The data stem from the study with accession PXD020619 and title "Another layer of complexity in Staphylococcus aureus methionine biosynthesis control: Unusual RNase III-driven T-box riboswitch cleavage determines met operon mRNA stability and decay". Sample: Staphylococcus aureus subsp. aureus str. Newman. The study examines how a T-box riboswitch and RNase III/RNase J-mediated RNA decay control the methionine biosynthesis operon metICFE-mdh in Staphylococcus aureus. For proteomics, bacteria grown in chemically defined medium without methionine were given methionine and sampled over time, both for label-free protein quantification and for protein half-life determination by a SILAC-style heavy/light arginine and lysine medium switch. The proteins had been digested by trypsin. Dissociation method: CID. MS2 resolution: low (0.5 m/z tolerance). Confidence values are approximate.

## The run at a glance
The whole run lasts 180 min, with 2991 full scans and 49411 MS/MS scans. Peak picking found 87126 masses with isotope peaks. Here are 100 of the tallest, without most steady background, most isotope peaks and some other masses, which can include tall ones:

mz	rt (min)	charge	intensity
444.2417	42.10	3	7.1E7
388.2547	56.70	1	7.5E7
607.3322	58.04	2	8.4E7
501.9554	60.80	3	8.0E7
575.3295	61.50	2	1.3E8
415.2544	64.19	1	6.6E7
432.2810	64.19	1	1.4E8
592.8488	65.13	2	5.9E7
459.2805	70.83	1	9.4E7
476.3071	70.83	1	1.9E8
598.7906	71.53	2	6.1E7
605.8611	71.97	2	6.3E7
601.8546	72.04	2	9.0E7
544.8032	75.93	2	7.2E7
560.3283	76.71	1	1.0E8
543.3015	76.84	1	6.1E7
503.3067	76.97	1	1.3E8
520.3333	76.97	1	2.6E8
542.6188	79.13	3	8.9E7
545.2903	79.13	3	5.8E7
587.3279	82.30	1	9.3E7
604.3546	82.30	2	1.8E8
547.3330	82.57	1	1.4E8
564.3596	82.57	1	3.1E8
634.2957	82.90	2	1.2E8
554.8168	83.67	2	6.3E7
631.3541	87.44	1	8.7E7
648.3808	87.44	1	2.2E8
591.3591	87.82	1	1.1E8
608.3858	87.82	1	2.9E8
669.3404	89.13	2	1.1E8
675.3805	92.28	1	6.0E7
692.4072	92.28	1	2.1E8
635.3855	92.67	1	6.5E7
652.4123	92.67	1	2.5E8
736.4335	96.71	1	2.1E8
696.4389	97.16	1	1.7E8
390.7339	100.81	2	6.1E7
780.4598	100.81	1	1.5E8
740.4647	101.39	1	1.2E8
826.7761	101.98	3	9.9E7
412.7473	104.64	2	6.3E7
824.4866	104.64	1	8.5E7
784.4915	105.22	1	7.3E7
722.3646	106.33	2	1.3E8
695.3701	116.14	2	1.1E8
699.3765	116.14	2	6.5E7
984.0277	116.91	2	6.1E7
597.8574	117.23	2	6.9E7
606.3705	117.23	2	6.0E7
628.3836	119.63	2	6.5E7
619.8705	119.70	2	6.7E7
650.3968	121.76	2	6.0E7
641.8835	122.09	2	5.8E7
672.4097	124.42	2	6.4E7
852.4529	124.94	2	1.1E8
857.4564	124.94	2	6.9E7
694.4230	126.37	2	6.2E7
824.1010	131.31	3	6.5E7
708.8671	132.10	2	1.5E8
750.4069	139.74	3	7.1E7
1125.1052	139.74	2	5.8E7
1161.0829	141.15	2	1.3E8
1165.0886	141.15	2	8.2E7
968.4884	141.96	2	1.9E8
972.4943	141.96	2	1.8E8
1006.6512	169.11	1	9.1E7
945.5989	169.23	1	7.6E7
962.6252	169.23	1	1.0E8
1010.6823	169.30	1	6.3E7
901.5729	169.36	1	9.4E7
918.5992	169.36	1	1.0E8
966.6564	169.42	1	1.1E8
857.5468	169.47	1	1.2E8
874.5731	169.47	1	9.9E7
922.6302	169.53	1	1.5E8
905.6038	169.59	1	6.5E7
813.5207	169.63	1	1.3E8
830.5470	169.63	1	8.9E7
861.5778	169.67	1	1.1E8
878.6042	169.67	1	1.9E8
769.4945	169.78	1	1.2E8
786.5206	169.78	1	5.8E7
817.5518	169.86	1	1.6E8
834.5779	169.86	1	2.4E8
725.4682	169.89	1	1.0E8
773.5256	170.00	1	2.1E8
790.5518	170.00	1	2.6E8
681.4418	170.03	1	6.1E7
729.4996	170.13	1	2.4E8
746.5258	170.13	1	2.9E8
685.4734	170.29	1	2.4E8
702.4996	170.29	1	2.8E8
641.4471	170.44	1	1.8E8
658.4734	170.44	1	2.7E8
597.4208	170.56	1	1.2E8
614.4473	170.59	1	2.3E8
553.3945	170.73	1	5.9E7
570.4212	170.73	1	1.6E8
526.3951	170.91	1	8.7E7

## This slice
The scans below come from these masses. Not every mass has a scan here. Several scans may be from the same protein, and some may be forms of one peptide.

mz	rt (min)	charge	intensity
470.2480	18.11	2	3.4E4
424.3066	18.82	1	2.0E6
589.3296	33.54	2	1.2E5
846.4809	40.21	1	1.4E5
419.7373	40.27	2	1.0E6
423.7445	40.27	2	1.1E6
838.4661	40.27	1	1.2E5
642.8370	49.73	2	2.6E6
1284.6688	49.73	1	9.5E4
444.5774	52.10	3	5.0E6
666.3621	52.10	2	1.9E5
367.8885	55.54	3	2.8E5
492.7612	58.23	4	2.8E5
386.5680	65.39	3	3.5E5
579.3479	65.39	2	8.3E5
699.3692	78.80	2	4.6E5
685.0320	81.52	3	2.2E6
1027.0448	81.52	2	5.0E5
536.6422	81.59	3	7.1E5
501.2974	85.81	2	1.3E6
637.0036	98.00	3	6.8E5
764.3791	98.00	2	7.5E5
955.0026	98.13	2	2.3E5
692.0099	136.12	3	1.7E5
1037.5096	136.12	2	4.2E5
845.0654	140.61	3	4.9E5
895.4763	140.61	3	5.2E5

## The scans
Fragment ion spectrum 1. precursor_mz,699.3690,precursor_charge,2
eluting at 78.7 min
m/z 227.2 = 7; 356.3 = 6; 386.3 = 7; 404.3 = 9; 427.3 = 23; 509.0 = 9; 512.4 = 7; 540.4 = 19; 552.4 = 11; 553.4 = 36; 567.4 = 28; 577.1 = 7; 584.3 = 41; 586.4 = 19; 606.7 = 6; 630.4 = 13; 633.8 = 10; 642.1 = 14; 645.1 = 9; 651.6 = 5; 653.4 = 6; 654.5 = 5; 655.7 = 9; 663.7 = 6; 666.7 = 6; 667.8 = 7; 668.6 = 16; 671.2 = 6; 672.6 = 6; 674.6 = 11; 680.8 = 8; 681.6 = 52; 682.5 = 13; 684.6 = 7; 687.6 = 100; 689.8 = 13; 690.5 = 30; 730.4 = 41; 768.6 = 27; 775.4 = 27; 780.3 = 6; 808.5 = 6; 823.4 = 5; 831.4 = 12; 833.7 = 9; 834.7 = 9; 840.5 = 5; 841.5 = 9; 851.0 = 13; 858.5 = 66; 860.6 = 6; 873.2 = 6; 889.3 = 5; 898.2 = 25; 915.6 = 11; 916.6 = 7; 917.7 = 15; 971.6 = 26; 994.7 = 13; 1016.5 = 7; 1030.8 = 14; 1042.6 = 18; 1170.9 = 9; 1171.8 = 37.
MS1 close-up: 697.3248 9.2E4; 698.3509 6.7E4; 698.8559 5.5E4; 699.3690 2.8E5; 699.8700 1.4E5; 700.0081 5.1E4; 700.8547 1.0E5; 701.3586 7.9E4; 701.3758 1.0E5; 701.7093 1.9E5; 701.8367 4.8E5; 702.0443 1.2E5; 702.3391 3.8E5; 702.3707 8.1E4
Fragment matches:
mz,ion
404.3,y3
567.4,y4
730.4,y5
858.5,y6
971.6,y7
1042.6,y8
1171.8,y9
586.4,y9++
227.2,b2
356.3,b3
427.3,b4
540.4,b5
668.6,b6
994.7,b8
386.3,y3-H2O
840.5,y6-H2O
512.4,a5
690.5,p-H2O++
Suggested sequence: LIEAIQYYQEK, probability 99%
Source protein: Probable dual-specificity RNA methyltransferase RlmN (rlmN, A6QGB8)

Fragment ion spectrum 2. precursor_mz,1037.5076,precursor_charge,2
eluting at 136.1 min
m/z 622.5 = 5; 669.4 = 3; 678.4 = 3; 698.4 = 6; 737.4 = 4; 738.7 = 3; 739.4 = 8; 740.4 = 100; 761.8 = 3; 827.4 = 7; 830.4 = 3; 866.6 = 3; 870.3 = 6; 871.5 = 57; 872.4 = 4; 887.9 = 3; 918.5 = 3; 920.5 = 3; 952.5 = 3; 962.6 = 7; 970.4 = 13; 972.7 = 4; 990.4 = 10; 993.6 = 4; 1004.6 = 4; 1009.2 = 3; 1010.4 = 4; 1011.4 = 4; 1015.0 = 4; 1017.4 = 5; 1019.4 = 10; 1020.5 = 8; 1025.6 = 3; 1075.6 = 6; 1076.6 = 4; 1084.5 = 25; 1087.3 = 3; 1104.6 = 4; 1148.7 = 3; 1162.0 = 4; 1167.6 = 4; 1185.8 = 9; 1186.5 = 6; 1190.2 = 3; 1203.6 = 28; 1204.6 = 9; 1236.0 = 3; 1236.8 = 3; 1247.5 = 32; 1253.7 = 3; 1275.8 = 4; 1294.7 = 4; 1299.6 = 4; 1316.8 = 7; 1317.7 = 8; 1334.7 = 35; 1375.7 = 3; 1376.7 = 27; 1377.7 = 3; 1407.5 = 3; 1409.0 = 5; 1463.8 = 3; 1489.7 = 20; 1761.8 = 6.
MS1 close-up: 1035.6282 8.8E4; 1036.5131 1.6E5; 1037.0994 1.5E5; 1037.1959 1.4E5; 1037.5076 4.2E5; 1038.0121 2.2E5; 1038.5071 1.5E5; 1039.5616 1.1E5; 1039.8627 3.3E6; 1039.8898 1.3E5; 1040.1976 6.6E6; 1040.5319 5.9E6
Fragment matches:
mz,ion
740.4,y7
871.5,y8
970.4,y9
1084.5,y10
1247.5,y11
1376.7,y12
1489.7,y13
830.4,y15++
887.9,y16++
698.4,b6
827.4,b7
990.4,b8
1104.6,b9
1203.6,b10
1334.7,b11
1761.8,b15
1186.5,b10-NH3
1317.7,b11-NH3
872.4,y8 13C
1204.6,b10 13C
1377.7,y12 13C
Suggested sequence: IWDGLLEYNVMPC(cam)GLGAR(+10), probability 99%
Source protein: Aminomethyltransferase (gcvT, A6QH81)

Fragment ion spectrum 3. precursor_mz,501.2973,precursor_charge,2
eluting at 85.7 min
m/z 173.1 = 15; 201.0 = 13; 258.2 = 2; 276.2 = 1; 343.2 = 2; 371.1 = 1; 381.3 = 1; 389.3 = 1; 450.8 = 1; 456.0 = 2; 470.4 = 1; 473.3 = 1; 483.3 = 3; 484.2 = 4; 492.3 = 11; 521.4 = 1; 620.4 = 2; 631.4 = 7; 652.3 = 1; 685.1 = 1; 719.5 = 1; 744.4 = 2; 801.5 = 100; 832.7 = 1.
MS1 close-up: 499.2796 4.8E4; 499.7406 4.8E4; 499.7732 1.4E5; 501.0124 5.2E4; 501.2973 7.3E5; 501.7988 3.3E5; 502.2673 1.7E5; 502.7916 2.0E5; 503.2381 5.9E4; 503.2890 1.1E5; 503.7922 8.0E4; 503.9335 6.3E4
Fragment matches:
mz,ion
276.2,y2
631.4,y5
744.4,y6
801.5,y7
201.0,b2
484.2,y4-H2O
483.3,b5-NH3
173.1,a2
343.2,a4
492.3,p-H2O++
Suggested sequence: TVGLELLEK, probability 99%
Source protein: Aminomethyltransferase (gcvT, A6QH81)

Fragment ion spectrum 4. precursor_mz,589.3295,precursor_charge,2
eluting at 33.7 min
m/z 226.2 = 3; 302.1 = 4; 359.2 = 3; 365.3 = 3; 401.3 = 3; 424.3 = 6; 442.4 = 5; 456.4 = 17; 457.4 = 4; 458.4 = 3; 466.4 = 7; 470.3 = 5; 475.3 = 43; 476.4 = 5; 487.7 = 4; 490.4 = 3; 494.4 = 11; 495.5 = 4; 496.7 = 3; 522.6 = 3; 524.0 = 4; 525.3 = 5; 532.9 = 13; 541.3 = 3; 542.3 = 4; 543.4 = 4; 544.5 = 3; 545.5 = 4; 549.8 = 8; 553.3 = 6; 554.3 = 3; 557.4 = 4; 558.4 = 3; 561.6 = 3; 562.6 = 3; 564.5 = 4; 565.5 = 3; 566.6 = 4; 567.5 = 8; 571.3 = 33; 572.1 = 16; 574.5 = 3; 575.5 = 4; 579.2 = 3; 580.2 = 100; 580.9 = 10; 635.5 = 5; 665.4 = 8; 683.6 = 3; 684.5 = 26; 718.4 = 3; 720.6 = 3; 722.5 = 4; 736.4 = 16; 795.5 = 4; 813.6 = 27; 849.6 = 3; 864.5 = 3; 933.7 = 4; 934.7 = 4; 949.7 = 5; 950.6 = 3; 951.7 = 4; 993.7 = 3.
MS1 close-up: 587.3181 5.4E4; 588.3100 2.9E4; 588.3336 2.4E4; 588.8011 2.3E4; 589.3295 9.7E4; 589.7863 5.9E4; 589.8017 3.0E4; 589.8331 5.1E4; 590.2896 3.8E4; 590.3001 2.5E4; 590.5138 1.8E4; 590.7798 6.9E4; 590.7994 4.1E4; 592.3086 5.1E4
Fragment matches:
mz,ion
456.4,y4
684.5,y6
813.6,y7
949.7,y8
475.3,y8++
532.9,y9++
365.3,b3
494.4,b4
722.5,b6
993.7,b9
567.5,y5-H2O
795.5,y7-H2O
575.5,b5-H2O
466.4,a4
580.2,p-H2O++
457.4,y4 13C
495.5,b4 13C
950.6,y8 13C
Suggested sequence: LDK(+8)EVEGTIR(+10), probability 99%
Source protein: Large ribosomal subunit protein bL9 (rplI, A6QD54)

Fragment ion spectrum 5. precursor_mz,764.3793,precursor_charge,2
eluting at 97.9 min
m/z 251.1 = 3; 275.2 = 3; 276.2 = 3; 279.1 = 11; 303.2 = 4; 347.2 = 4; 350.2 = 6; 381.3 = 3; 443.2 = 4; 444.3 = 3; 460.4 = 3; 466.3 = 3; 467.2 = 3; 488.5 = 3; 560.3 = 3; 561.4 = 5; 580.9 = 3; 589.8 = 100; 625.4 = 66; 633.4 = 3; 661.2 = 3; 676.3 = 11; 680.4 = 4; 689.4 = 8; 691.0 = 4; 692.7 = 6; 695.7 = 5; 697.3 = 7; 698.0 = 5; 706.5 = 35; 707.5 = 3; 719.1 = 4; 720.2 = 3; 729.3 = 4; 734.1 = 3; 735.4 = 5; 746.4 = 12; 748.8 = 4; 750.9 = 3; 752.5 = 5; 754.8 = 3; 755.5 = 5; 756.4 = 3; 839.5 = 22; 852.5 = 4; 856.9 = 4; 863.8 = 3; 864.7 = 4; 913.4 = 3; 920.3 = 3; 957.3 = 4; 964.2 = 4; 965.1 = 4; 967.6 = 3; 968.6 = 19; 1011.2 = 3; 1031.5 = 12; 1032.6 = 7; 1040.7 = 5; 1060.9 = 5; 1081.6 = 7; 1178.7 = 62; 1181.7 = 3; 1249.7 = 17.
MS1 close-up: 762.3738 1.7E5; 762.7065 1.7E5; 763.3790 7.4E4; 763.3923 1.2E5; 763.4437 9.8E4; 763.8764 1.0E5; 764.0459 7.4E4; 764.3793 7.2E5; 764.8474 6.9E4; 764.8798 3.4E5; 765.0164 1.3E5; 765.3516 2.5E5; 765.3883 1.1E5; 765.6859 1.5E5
Fragment matches:
mz,ion
347.2,y3
460.4,y4
561.4,y5
676.3,y6
839.5,y7
968.6,y8
1081.6,y9
1178.7,y10
589.8,y10++
1249.7,y11
625.4,y11++
691.0,y12++
279.1,b2
350.2,b3
560.3,b5
689.4,b6
852.5,b7
967.6,b8
1181.7,b10
755.5,p-H2O++
Suggested sequence: FMAPLEYDTITAR, probability 99%
Source protein: Uncharacterized protein (NWMN_1187, A0A0H3KCG1)

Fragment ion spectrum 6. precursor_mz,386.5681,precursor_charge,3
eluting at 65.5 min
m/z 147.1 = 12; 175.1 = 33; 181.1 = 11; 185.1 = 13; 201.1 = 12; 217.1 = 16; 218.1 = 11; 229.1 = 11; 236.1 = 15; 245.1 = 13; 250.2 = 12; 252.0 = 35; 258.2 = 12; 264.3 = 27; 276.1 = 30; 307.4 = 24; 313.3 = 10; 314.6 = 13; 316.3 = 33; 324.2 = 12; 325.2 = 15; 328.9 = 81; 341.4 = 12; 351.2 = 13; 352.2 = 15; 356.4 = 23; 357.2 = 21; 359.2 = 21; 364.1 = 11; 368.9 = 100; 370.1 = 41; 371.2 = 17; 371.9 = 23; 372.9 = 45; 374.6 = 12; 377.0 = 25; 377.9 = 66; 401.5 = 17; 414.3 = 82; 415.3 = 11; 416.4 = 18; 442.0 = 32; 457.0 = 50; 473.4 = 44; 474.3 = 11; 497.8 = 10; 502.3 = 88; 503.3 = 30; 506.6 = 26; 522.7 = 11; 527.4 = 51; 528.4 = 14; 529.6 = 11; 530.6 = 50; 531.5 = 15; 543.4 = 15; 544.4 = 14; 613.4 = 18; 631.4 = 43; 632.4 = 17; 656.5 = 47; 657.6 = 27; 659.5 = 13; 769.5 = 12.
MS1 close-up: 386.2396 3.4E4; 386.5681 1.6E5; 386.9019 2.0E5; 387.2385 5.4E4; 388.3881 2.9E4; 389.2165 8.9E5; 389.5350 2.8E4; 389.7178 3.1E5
Fragment matches:
mz,ion
147.1,y1
276.1,y2
502.3,y4
631.4,y5
316.3,y5++
372.9,y6++
401.5,y7++
258.2,b2
414.3,b4
527.4,b5
264.3,b5++
656.5,b6
328.9,b6++
769.5,b7
442.0,b8++
506.6,b9++
415.3,b4 13C
503.3,y4 13C
528.4,b5 13C
632.4,y5 13C
Suggested sequence: RTVGLELLEK, probability 99%
Source protein: Aminomethyltransferase (gcvT, A6QH81)

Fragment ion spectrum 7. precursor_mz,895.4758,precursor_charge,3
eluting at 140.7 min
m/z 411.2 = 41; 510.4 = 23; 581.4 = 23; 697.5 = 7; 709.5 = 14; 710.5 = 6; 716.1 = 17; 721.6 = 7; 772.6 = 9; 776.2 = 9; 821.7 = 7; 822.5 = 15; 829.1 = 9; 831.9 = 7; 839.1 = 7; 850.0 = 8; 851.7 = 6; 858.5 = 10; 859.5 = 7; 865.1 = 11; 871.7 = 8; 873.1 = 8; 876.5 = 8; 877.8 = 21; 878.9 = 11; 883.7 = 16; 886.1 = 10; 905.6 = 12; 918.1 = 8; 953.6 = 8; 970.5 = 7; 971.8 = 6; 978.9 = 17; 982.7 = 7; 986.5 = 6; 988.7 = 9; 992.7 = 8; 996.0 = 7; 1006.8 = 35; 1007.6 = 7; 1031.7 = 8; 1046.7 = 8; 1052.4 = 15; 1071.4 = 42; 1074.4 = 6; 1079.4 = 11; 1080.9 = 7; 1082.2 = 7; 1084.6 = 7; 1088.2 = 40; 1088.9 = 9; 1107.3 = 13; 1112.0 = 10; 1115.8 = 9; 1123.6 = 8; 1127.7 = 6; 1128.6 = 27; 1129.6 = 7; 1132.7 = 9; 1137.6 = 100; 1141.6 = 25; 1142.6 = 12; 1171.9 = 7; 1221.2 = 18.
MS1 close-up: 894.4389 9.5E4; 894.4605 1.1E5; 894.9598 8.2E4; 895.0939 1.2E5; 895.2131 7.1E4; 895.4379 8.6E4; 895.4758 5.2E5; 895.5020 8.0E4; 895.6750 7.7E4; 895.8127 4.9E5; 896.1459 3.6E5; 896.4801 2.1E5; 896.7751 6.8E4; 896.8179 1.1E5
Fragment matches:
mz,ion
411.2,y3
510.4,y4
581.4,y5
709.5,y6
822.5,y7
1084.6,y9
1141.6,y10
982.7,y17++
1046.7,y18++
721.6,b6
1132.7,b9
716.1,b12++
772.6,b13++
858.5,b15++
988.7,b17++
1088.2,b19++
1137.6,b20++
1123.6,y10-H2O
1128.6,b20-H2O++
710.5,y6 13C
1142.6,y10 13C
Suggested sequence: VK(+8)LEDQPQWINALGDFIQAVPER(+10), probability 50% / VK(+8)LEDQPQWLNALGDFIQAVPER(+10), probability 50%
Leucine and isoleucine cannot be told apart here.
Source protein: a variant or close relative of Poly(ribitol-phosphate) beta-N-acetylglucosaminyltransferase TarS (tarS, A0A0H3JPC6)

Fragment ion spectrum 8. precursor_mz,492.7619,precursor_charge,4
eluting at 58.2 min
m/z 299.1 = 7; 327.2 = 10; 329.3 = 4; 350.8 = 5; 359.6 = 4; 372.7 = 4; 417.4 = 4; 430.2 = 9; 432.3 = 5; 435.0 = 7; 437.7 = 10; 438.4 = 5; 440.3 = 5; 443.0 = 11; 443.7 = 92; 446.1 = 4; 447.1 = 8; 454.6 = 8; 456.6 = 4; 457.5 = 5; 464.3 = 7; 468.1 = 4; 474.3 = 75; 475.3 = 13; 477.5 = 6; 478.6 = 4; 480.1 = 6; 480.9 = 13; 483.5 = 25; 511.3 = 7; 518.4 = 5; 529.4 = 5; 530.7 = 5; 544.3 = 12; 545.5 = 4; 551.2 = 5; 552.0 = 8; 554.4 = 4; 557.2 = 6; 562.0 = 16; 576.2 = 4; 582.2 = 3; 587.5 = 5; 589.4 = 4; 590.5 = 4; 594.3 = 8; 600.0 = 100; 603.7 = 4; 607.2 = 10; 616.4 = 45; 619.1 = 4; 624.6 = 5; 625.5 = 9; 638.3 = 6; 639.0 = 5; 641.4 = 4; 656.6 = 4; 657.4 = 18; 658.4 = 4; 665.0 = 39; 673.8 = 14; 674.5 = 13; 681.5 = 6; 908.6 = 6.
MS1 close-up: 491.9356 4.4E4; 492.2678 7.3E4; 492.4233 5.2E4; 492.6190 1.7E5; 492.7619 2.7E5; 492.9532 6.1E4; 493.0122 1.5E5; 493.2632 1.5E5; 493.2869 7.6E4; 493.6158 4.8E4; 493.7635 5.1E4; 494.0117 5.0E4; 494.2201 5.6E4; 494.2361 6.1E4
Fragment matches:
mz,ion
474.3,y8++
430.2,y11+++
600.0,y15+++
582.2,b5
657.4,b12-H2O++
Suggested sequence: GLNC(cam)HVNLIPVNHVPER, probability 90%
Source protein: Probable dual-specificity RNA methyltransferase RlmN (rlmN, A6QGB8)

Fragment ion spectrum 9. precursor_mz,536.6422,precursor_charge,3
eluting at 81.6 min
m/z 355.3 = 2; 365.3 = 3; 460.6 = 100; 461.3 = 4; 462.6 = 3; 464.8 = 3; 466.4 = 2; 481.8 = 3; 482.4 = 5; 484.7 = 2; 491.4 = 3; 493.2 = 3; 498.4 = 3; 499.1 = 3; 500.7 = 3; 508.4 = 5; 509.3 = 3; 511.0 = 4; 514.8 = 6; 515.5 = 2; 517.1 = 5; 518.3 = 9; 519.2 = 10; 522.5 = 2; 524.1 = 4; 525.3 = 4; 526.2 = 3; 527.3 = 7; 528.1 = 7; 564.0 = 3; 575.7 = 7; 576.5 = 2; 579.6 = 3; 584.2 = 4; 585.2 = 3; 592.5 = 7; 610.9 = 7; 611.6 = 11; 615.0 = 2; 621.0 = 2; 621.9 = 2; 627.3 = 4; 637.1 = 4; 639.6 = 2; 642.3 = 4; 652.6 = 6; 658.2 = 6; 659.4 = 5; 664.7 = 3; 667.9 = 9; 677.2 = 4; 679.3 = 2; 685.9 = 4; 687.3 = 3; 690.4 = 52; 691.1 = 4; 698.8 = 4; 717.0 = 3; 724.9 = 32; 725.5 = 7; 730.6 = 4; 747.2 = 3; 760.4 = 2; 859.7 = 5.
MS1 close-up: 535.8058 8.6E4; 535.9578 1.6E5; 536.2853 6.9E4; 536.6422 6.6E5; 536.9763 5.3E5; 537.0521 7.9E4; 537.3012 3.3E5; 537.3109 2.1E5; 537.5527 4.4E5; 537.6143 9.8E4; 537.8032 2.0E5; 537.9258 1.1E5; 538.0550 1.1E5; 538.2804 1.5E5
Fragment matches:
mz,ion
690.4,y12++
460.6,y12+++
Suggested sequence: EVPVGYANNFLLK(+8)K(+8), probability 50% / something else, probability 50%
Source protein: Large ribosomal subunit protein bL9 (rplI, A6QD54), if the peptide is right

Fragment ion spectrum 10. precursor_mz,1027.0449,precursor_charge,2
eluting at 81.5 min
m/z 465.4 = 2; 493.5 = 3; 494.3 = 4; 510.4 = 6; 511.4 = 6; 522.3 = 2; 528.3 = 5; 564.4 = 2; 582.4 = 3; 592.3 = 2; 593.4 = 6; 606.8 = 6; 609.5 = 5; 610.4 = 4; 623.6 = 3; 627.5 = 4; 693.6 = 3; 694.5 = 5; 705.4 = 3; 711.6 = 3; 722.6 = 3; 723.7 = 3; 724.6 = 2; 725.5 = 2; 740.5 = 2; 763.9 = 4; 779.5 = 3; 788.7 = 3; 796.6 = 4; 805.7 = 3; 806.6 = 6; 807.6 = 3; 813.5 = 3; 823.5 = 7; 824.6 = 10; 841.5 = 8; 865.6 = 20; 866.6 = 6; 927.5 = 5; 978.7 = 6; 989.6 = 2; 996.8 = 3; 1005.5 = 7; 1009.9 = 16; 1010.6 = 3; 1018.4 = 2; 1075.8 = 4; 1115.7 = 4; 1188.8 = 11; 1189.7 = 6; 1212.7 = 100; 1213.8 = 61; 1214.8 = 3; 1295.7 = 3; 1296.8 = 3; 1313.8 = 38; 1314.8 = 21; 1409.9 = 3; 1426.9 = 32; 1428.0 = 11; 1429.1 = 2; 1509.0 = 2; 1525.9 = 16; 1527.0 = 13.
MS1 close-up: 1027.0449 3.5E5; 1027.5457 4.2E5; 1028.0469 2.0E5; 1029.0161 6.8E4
Fragment matches:
mz,ion
522.3,y4
694.5,y6
865.6,y8
978.7,y9
1115.7,y10
1212.7,y11
1313.8,y12
1426.9,y13
1525.9,y14
528.3,b5
627.5,b6
740.5,b7
841.5,b8
1075.8,b10
1188.8,b11
1295.7,y12-H2O
1409.9,y13-NH3
1509.0,y14-NH3
510.4,b5-H2O
511.4,b5-NH3
609.5,b6-H2O
722.6,b7-H2O
723.7,b7-NH3
824.6,b8-NH3
866.6,y8 13C
1189.7,b11 13C
1213.8,y11 13C
1314.8,y12 13C
1428.0,y13 13C
1527.0,y14 13C
Suggested sequence: SLNNVVLTPHIGNATFEAR, probability 99%
Source protein: Putative 2-hydroxyacid dehydrogenase SAV2305 (SAV2305, Q99RW8)

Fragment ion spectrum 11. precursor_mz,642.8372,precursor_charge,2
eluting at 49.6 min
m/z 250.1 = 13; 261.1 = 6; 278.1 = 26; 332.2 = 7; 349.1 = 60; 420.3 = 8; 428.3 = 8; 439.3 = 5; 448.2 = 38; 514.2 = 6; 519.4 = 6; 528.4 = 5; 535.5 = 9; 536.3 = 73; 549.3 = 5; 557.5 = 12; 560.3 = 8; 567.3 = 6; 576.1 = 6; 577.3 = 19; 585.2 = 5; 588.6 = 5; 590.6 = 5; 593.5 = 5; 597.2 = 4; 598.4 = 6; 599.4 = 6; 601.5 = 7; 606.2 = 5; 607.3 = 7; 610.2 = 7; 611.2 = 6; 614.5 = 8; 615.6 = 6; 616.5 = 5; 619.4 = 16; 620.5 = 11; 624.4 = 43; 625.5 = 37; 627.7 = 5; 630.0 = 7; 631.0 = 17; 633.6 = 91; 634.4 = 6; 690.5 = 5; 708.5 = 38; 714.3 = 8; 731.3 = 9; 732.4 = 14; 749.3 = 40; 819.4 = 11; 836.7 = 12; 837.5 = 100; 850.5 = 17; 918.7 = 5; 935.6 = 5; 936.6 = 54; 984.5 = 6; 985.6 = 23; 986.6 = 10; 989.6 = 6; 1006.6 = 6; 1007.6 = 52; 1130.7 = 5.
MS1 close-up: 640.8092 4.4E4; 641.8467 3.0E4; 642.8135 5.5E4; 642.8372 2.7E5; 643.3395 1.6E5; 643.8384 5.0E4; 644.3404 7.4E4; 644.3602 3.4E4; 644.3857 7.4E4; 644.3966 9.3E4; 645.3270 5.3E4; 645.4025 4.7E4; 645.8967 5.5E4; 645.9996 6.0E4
Fragment matches:
mz,ion
439.3,y4
536.3,y5
708.5,y7
837.5,y8
936.6,y9
1007.6,y10
278.1,b2
349.1,b3
448.2,b4
577.3,b5
749.3,b7
1130.7,b11
519.4,y5-NH3
619.4,y6-H2O
690.5,y7-H2O
819.4,y8-H2O
989.6,y10-H2O
261.1,b2-NH3
332.2,b3-NH3
560.3,b5-NH3
731.3,b7-H2O
732.4,b7-NH3
250.1,a2
420.3,a4
549.3,a5
633.6,p-H2O++
Suggested sequence: NYAVEATPGNLK(+8), probability 99%
Source protein: Large ribosomal subunit protein bL9 (rplI, A6QD54)

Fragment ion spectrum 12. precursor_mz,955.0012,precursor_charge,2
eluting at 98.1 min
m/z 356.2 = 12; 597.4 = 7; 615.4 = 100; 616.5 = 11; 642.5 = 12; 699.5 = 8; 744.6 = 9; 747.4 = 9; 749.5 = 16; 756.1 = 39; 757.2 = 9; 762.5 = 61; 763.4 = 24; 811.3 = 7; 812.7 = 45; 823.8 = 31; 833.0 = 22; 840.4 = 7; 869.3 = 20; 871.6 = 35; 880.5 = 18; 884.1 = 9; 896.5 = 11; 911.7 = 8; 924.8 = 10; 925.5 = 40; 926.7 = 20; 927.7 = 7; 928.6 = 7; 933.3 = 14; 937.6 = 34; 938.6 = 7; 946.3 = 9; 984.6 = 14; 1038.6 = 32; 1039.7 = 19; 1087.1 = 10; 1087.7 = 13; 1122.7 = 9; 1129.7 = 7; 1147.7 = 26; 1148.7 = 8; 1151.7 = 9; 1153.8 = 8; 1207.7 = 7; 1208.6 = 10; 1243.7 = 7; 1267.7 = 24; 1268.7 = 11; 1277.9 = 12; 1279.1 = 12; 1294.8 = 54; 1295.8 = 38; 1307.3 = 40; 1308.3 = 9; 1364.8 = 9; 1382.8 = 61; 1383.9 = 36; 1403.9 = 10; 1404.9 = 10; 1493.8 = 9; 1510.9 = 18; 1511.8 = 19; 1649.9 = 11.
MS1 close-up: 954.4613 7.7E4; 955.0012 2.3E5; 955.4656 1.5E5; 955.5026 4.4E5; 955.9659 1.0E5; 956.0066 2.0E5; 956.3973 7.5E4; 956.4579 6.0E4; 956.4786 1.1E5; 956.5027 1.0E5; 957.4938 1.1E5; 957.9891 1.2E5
Fragment matches:
mz,ion
615.4,y5
762.5,y6
925.5,y7
1038.6,y8
1153.8,y9
1267.7,y10
1382.8,y11
1510.9,y12
756.1,y12++
812.7,y13++
869.3,y14++
642.5,b6
871.6,b8
984.6,b9
1147.7,b10
1294.8,b11
1649.9,b14
597.4,y5-H2O
1364.8,y11-H2O
1493.8,y12-NH3
1129.7,b10-H2O
946.3,p-H2O++
616.5,y5 13C
763.4,y6 13C
926.7,y7 13C
1039.7,y8 13C
1148.7,b10 13C
1268.7,y10 13C
1295.8,b11 13C
1383.9,y11 13C
1511.8,y12 13C
Suggested sequence: TALLKDNDIYFPEELK, probability 99%
Source protein: Poly(ribitol-phosphate) beta-N-acetylglucosaminyltransferase TarS (tarS, A0A0H3JPC6)

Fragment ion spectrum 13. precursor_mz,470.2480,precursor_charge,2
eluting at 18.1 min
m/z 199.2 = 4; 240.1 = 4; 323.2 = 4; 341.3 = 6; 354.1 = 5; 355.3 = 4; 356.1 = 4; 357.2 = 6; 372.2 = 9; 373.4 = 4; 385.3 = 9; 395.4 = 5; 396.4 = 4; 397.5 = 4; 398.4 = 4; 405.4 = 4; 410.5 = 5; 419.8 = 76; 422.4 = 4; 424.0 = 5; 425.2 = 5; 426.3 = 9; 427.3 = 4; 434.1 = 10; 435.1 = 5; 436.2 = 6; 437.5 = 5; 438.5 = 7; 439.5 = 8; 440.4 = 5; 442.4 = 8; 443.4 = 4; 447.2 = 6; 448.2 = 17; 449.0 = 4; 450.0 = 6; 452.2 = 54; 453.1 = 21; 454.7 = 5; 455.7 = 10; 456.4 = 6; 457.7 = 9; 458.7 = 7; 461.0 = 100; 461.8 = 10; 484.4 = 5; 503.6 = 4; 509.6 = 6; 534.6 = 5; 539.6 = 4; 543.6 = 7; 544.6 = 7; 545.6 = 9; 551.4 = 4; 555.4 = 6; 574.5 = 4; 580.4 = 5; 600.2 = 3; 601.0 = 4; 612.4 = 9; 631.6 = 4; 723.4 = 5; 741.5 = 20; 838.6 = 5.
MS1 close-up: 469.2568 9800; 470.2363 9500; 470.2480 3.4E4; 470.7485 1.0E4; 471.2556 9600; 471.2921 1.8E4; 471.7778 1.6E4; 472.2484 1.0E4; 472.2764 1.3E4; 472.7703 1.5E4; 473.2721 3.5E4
Fragment matches:
mz,ion
385.3,y3
484.4,y4
612.4,y5
741.5,y6
838.6,y7
419.8,y7++
199.2,b2
456.4,b4
555.4,b5
723.4,y6-H2O
461.0,p-H2O++
Suggested sequence: TPEQVTEK(+8), probability 95%
Source protein: Acid sugar phosphatase (nagD, Q99VE8)

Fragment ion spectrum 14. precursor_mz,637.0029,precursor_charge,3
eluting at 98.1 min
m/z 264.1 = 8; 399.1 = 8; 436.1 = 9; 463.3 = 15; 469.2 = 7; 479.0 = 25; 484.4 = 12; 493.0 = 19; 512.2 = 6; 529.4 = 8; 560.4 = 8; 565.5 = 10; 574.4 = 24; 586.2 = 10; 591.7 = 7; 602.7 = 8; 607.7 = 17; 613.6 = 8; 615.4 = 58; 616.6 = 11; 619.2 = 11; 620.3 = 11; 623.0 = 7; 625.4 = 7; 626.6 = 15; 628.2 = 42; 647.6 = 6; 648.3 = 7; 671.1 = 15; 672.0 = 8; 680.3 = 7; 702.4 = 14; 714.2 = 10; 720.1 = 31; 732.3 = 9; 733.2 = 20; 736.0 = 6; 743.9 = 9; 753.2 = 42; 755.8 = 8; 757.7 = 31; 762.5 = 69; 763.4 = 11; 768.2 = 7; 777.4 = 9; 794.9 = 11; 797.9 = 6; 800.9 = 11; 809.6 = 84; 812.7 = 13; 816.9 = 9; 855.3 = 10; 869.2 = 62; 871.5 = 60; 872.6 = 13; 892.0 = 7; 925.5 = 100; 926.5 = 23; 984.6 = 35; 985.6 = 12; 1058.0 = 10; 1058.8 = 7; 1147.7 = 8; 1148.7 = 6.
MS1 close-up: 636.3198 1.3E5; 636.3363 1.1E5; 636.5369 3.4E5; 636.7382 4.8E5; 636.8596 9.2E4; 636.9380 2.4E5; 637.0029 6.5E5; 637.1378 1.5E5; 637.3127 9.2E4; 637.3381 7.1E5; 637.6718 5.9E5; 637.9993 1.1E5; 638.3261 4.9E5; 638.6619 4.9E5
Same neutral mass as scan 12, in a different charge state and at about the same time. Recurring here: scan 12's b9, b10, y5, y6, y7, y12++, y13++ and y14++.
Fragment matches:
mz,ion
615.4,y5
762.5,y6
925.5,y7
463.3,y7++
755.8,y12++
812.7,y13++
869.2,y14++
871.5,b8
984.6,b9
493.0,b9++
1147.7,b10
574.4,b10++
565.5,b10-H2O++
616.6,y5 13C
763.4,y6 13C
872.6,b8 13C
926.5,y7 13C
985.6,b9 13C
1148.7,b10 13C
Suggested sequence: TALLKDNDIYFPEELK, probability 99%
Source protein: Poly(ribitol-phosphate) beta-N-acetylglucosaminyltransferase TarS (tarS, A0A0H3JPC6)

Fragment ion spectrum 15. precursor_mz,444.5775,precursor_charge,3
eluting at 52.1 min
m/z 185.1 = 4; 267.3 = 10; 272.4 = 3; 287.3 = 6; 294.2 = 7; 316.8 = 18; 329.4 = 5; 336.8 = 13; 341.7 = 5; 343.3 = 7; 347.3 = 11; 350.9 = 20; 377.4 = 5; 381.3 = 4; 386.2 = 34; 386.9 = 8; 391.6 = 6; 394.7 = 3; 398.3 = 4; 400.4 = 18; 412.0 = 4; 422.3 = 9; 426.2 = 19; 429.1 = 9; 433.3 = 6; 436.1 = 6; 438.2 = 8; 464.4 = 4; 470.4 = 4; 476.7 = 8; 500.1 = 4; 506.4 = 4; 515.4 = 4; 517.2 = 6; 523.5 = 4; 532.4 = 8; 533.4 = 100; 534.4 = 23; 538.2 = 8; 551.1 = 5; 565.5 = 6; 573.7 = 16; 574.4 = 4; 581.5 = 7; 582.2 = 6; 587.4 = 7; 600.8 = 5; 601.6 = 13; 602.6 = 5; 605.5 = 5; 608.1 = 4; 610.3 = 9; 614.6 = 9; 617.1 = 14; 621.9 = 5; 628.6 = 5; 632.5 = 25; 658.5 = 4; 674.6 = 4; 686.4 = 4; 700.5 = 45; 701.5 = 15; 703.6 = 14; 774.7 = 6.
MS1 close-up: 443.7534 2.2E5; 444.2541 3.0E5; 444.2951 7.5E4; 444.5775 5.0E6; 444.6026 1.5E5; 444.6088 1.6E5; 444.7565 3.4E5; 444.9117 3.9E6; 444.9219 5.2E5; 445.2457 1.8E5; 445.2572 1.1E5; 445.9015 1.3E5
Fragment matches:
mz,ion
347.3,y3
533.4,y5
267.3,y5++
632.5,y6
316.8,y6++
573.7,y10++
617.1,y11++
343.3,b3
587.4,b5
700.5,b6
350.9,b6++
400.4,b7++
534.4,y5 13C
701.5,b6 13C
Suggested sequence: VSREDIVSVAEK, probability 99%
Source protein: Uncharacterized protein (NWMN_1187, A0A0H3KCG1)

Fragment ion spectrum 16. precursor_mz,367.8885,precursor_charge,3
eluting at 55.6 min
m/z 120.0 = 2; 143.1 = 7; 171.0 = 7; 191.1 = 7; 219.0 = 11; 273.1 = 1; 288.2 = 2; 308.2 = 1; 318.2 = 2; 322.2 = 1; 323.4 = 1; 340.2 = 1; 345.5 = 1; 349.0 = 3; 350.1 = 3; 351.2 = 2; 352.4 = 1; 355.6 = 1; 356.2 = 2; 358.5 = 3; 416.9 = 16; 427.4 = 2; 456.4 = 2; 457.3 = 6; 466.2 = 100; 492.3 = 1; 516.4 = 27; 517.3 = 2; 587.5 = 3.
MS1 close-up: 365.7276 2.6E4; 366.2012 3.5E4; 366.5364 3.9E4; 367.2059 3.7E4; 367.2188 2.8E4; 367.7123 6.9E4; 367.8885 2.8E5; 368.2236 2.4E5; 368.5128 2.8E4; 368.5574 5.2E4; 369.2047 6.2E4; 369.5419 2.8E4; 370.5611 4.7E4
Fragment matches:
mz,ion
416.9,y7++
466.2,y8++
349.0,y9+++
171.0,b2
143.1,a2
Suggested sequence: GLVDKDTLIK, probability 60% / something else, probability 40%
Source protein: Putative 2-hydroxyacid dehydrogenase SAV2305 (SAV2305, Q99RW8), if the peptide is right

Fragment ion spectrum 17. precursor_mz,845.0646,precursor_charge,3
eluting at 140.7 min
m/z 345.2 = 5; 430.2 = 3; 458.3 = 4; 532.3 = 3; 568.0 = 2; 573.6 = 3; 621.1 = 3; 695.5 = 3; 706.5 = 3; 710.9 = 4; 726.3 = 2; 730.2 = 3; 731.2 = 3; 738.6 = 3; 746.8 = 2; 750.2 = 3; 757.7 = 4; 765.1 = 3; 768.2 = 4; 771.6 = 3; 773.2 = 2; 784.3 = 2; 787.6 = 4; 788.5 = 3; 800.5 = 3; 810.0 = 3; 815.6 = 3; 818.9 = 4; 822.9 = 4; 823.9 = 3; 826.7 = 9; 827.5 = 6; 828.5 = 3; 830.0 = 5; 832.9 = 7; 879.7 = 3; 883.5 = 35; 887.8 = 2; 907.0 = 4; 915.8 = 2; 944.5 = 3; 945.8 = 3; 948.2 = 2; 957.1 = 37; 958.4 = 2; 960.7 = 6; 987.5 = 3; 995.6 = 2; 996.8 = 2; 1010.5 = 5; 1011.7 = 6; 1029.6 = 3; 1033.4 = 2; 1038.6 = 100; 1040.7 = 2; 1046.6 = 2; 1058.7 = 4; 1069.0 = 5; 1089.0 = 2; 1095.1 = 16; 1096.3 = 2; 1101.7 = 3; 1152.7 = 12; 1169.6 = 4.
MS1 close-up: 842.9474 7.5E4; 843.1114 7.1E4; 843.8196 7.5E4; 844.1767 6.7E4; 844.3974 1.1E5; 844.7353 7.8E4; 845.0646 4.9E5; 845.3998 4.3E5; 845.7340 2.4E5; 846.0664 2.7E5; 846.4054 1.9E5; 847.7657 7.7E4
Fragment matches:
mz,ion
1011.7,y8
1169.6,y10
883.5,y15++
957.1,y16++
1038.6,y17++
1095.1,y18++
1152.7,y19++
345.2,b3
458.3,b4
826.7,b14++
Suggested sequence: DNDIYFPEELKSAEDQLFTMK, probability 99%
Source protein: Poly(ribitol-phosphate) beta-N-acetylglucosaminyltransferase TarS (tarS, A0A0H3JPC6)

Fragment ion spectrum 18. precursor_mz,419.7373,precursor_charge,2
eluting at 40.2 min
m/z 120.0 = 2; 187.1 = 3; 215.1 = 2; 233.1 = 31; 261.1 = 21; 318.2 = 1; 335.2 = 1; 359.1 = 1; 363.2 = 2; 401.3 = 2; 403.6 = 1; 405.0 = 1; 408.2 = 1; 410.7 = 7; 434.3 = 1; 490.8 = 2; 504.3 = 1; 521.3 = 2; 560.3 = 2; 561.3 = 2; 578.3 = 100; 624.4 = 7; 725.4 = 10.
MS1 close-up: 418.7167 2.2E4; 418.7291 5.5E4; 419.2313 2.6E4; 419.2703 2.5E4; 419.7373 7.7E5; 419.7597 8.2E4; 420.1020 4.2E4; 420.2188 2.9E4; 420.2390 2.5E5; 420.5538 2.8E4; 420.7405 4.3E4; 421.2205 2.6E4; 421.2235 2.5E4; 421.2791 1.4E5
Fragment matches:
mz,ion
335.2,y3
578.3,y6
725.4,y7
261.1,b2
560.3,y6-H2O
233.1,a2
410.7,p-H2O++
120.0,F immonium
Suggested sequence: LFGSVSTK, probability 99%
Source protein: Large ribosomal subunit protein bL9 (rplI, A6QD54)

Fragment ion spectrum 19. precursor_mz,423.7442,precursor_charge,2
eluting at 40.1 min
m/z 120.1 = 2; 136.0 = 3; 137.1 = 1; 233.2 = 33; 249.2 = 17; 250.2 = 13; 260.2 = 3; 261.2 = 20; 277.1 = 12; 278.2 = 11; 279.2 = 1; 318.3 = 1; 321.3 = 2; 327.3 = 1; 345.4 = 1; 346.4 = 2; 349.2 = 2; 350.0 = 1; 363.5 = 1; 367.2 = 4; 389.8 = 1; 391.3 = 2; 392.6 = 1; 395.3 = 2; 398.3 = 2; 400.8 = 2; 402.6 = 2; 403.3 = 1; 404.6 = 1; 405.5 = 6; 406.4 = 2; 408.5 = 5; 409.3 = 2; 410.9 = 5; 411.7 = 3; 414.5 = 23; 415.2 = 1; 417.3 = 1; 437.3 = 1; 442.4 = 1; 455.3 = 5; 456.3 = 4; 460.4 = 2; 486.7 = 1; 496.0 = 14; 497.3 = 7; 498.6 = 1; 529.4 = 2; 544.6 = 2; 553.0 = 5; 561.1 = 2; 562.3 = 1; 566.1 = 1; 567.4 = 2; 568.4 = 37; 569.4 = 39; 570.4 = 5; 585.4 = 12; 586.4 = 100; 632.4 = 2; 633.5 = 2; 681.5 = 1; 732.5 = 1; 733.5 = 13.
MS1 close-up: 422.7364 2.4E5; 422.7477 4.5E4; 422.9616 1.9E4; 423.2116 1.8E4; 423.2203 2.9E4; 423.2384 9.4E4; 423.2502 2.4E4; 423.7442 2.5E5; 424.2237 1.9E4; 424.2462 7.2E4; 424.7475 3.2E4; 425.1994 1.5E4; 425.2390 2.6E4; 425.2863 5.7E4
Compared with scan 18, this peptide measures about 8.01 Da heavier. Shared peaks include that scan's b2. Moved by the same mass: that scan's y6 to 586.4, y7 to 733.5.
Fragment matches:
mz,ion
586.4,y6
733.5,y7
367.2,y7++
261.2,b2
405.5,b4
569.4,y6-NH3
233.2,a2
414.5,p-H2O++
406.4,b4 13C
570.4,y6-NH3 13C
Suggested sequence: LFGSVSTK(+8), probability 90%
Source protein: Large ribosomal subunit protein bL9 (rplI, A6QD54)

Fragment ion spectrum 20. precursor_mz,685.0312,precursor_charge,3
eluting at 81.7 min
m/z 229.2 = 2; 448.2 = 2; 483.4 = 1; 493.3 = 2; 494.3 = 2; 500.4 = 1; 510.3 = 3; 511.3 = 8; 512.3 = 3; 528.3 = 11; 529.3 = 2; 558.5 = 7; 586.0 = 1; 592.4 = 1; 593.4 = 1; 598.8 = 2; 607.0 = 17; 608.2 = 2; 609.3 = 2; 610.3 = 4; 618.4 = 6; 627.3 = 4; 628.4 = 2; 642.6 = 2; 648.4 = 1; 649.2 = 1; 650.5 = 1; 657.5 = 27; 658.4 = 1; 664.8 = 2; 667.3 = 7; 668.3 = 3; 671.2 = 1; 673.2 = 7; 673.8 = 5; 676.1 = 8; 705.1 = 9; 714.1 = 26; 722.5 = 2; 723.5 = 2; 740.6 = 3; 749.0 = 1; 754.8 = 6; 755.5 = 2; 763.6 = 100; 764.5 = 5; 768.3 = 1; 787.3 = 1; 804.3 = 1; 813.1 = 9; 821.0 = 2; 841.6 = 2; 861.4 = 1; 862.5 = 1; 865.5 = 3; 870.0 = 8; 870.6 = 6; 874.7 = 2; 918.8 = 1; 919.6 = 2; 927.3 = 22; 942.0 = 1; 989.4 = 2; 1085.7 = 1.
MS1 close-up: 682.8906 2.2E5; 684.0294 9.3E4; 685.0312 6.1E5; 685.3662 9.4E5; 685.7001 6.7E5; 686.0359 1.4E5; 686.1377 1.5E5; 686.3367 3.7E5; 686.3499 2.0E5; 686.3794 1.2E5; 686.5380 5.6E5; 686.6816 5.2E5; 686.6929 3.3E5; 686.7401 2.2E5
Same neutral mass as scan 10, in a different charge state and at about the same time. The peaks in common include that scan's b5, b6 and y8.
Fragment matches:
mz,ion
865.5,y8
558.5,y10++
607.0,y11++
657.5,y12++
714.1,y13++
763.6,y14++
813.1,y15++
870.0,y16++
927.3,y17++
618.4,y17+++
528.3,b5
627.3,b6
705.1,y13-H2O++
510.3,b5-H2O
511.3,b5-NH3
610.3,b6-NH3
722.5,b7-H2O
723.5,b7-NH3
512.3,b5-NH3 13C
529.3,b5 13C
628.4,b6 13C
Suggested sequence: SLNNVVLTPHIGNATFEAR, probability 99%
Source protein: Putative 2-hydroxyacid dehydrogenase SAV2305 (SAV2305, Q99RW8)

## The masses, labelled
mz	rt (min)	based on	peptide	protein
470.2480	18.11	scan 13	TPEQVTEK(+8)	nagD
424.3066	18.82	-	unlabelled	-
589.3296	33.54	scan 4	LDK(+8)EVEGTIR(+10)	rplI
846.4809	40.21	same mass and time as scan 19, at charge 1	LFGSVSTK(+8)	rplI
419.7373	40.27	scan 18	LFGSVSTK	rplI
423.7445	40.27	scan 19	LFGSVSTK(+8)	rplI
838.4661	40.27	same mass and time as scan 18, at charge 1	LFGSVSTK	rplI
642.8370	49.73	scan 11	NYAVEATPGNLK(+8)	rplI
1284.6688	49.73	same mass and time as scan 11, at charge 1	NYAVEATPGNLK(+8)	rplI
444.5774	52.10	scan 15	VSREDIVSVAEK	Uncharacterized protein (A0A0H3KCG1)
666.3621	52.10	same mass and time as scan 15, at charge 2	VSREDIVSVAEK	Uncharacterized protein (A0A0H3KCG1)
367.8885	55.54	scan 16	GLVDKDTLIK (uncertain)	SAV2305, if the peptide is right
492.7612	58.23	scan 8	GLNC(cam)HVNLIPVNHVPER	rlmN
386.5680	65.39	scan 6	RTVGLELLEK	gcvT
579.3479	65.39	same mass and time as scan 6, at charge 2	RTVGLELLEK	gcvT
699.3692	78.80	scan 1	LIEAIQYYQEK	rlmN
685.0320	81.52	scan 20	SLNNVVLTPHIGNATFEAR	SAV2305
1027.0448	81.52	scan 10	SLNNVVLTPHIGNATFEAR	SAV2305
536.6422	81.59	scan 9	EVPVGYANNFLLK(+8)K(+8) (uncertain)	rplI, if the peptide is right
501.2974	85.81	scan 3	TVGLELLEK	gcvT
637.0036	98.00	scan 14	TALLKDNDIYFPEELK	tarS
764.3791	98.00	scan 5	FMAPLEYDTITAR	Uncharacterized protein (A0A0H3KCG1)
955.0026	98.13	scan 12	TALLKDNDIYFPEELK	tarS
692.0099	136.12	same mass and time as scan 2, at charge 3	IWDGLLEYNVMPC(cam)GLGAR(+10)	gcvT
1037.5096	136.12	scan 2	IWDGLLEYNVMPC(cam)GLGAR(+10)	gcvT
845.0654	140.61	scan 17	DNDIYFPEELKSAEDQLFTMK	tarS
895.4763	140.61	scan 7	VK(+8)LEDQPQWINALGDFIQAVPER(+10) (I or L uncertain)	a variant or close relative of tarS

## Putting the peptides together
- Scans 1 and 8: 2 peptides of Probable dual-specificity RNA methyltransferase RlmN (rlmN, A6QGB8). These scans cover residues 256-266 and 297-313 of its 364 residues.
- Scans 2, 3 and 6: 3 peptides of Aminomethyltransferase (gcvT, A6QH81). These scans cover residues 211-228 and 284-293 of its 363 residues.
- Scans 4, 11, 18 and 19: 3 peptides of Large ribosomal subunit protein bL9 (rplI, A6QD54). These scans cover residues 34-45, 89-96 and 133-142 of its 148 residues. Scan 9 may belong here too.
- Scans 5 and 15: 2 peptides of Uncharacterized protein (NWMN_1187, A0A0H3KCG1). These scans cover residues 28-40 and 395-406 of its 421 residues.
- Scans 7, 12, 14 and 17: 3 peptides of Poly(ribitol-phosphate) beta-N-acetylglucosaminyltransferase TarS (tarS, A0A0H3JPC6) or of its close relatives.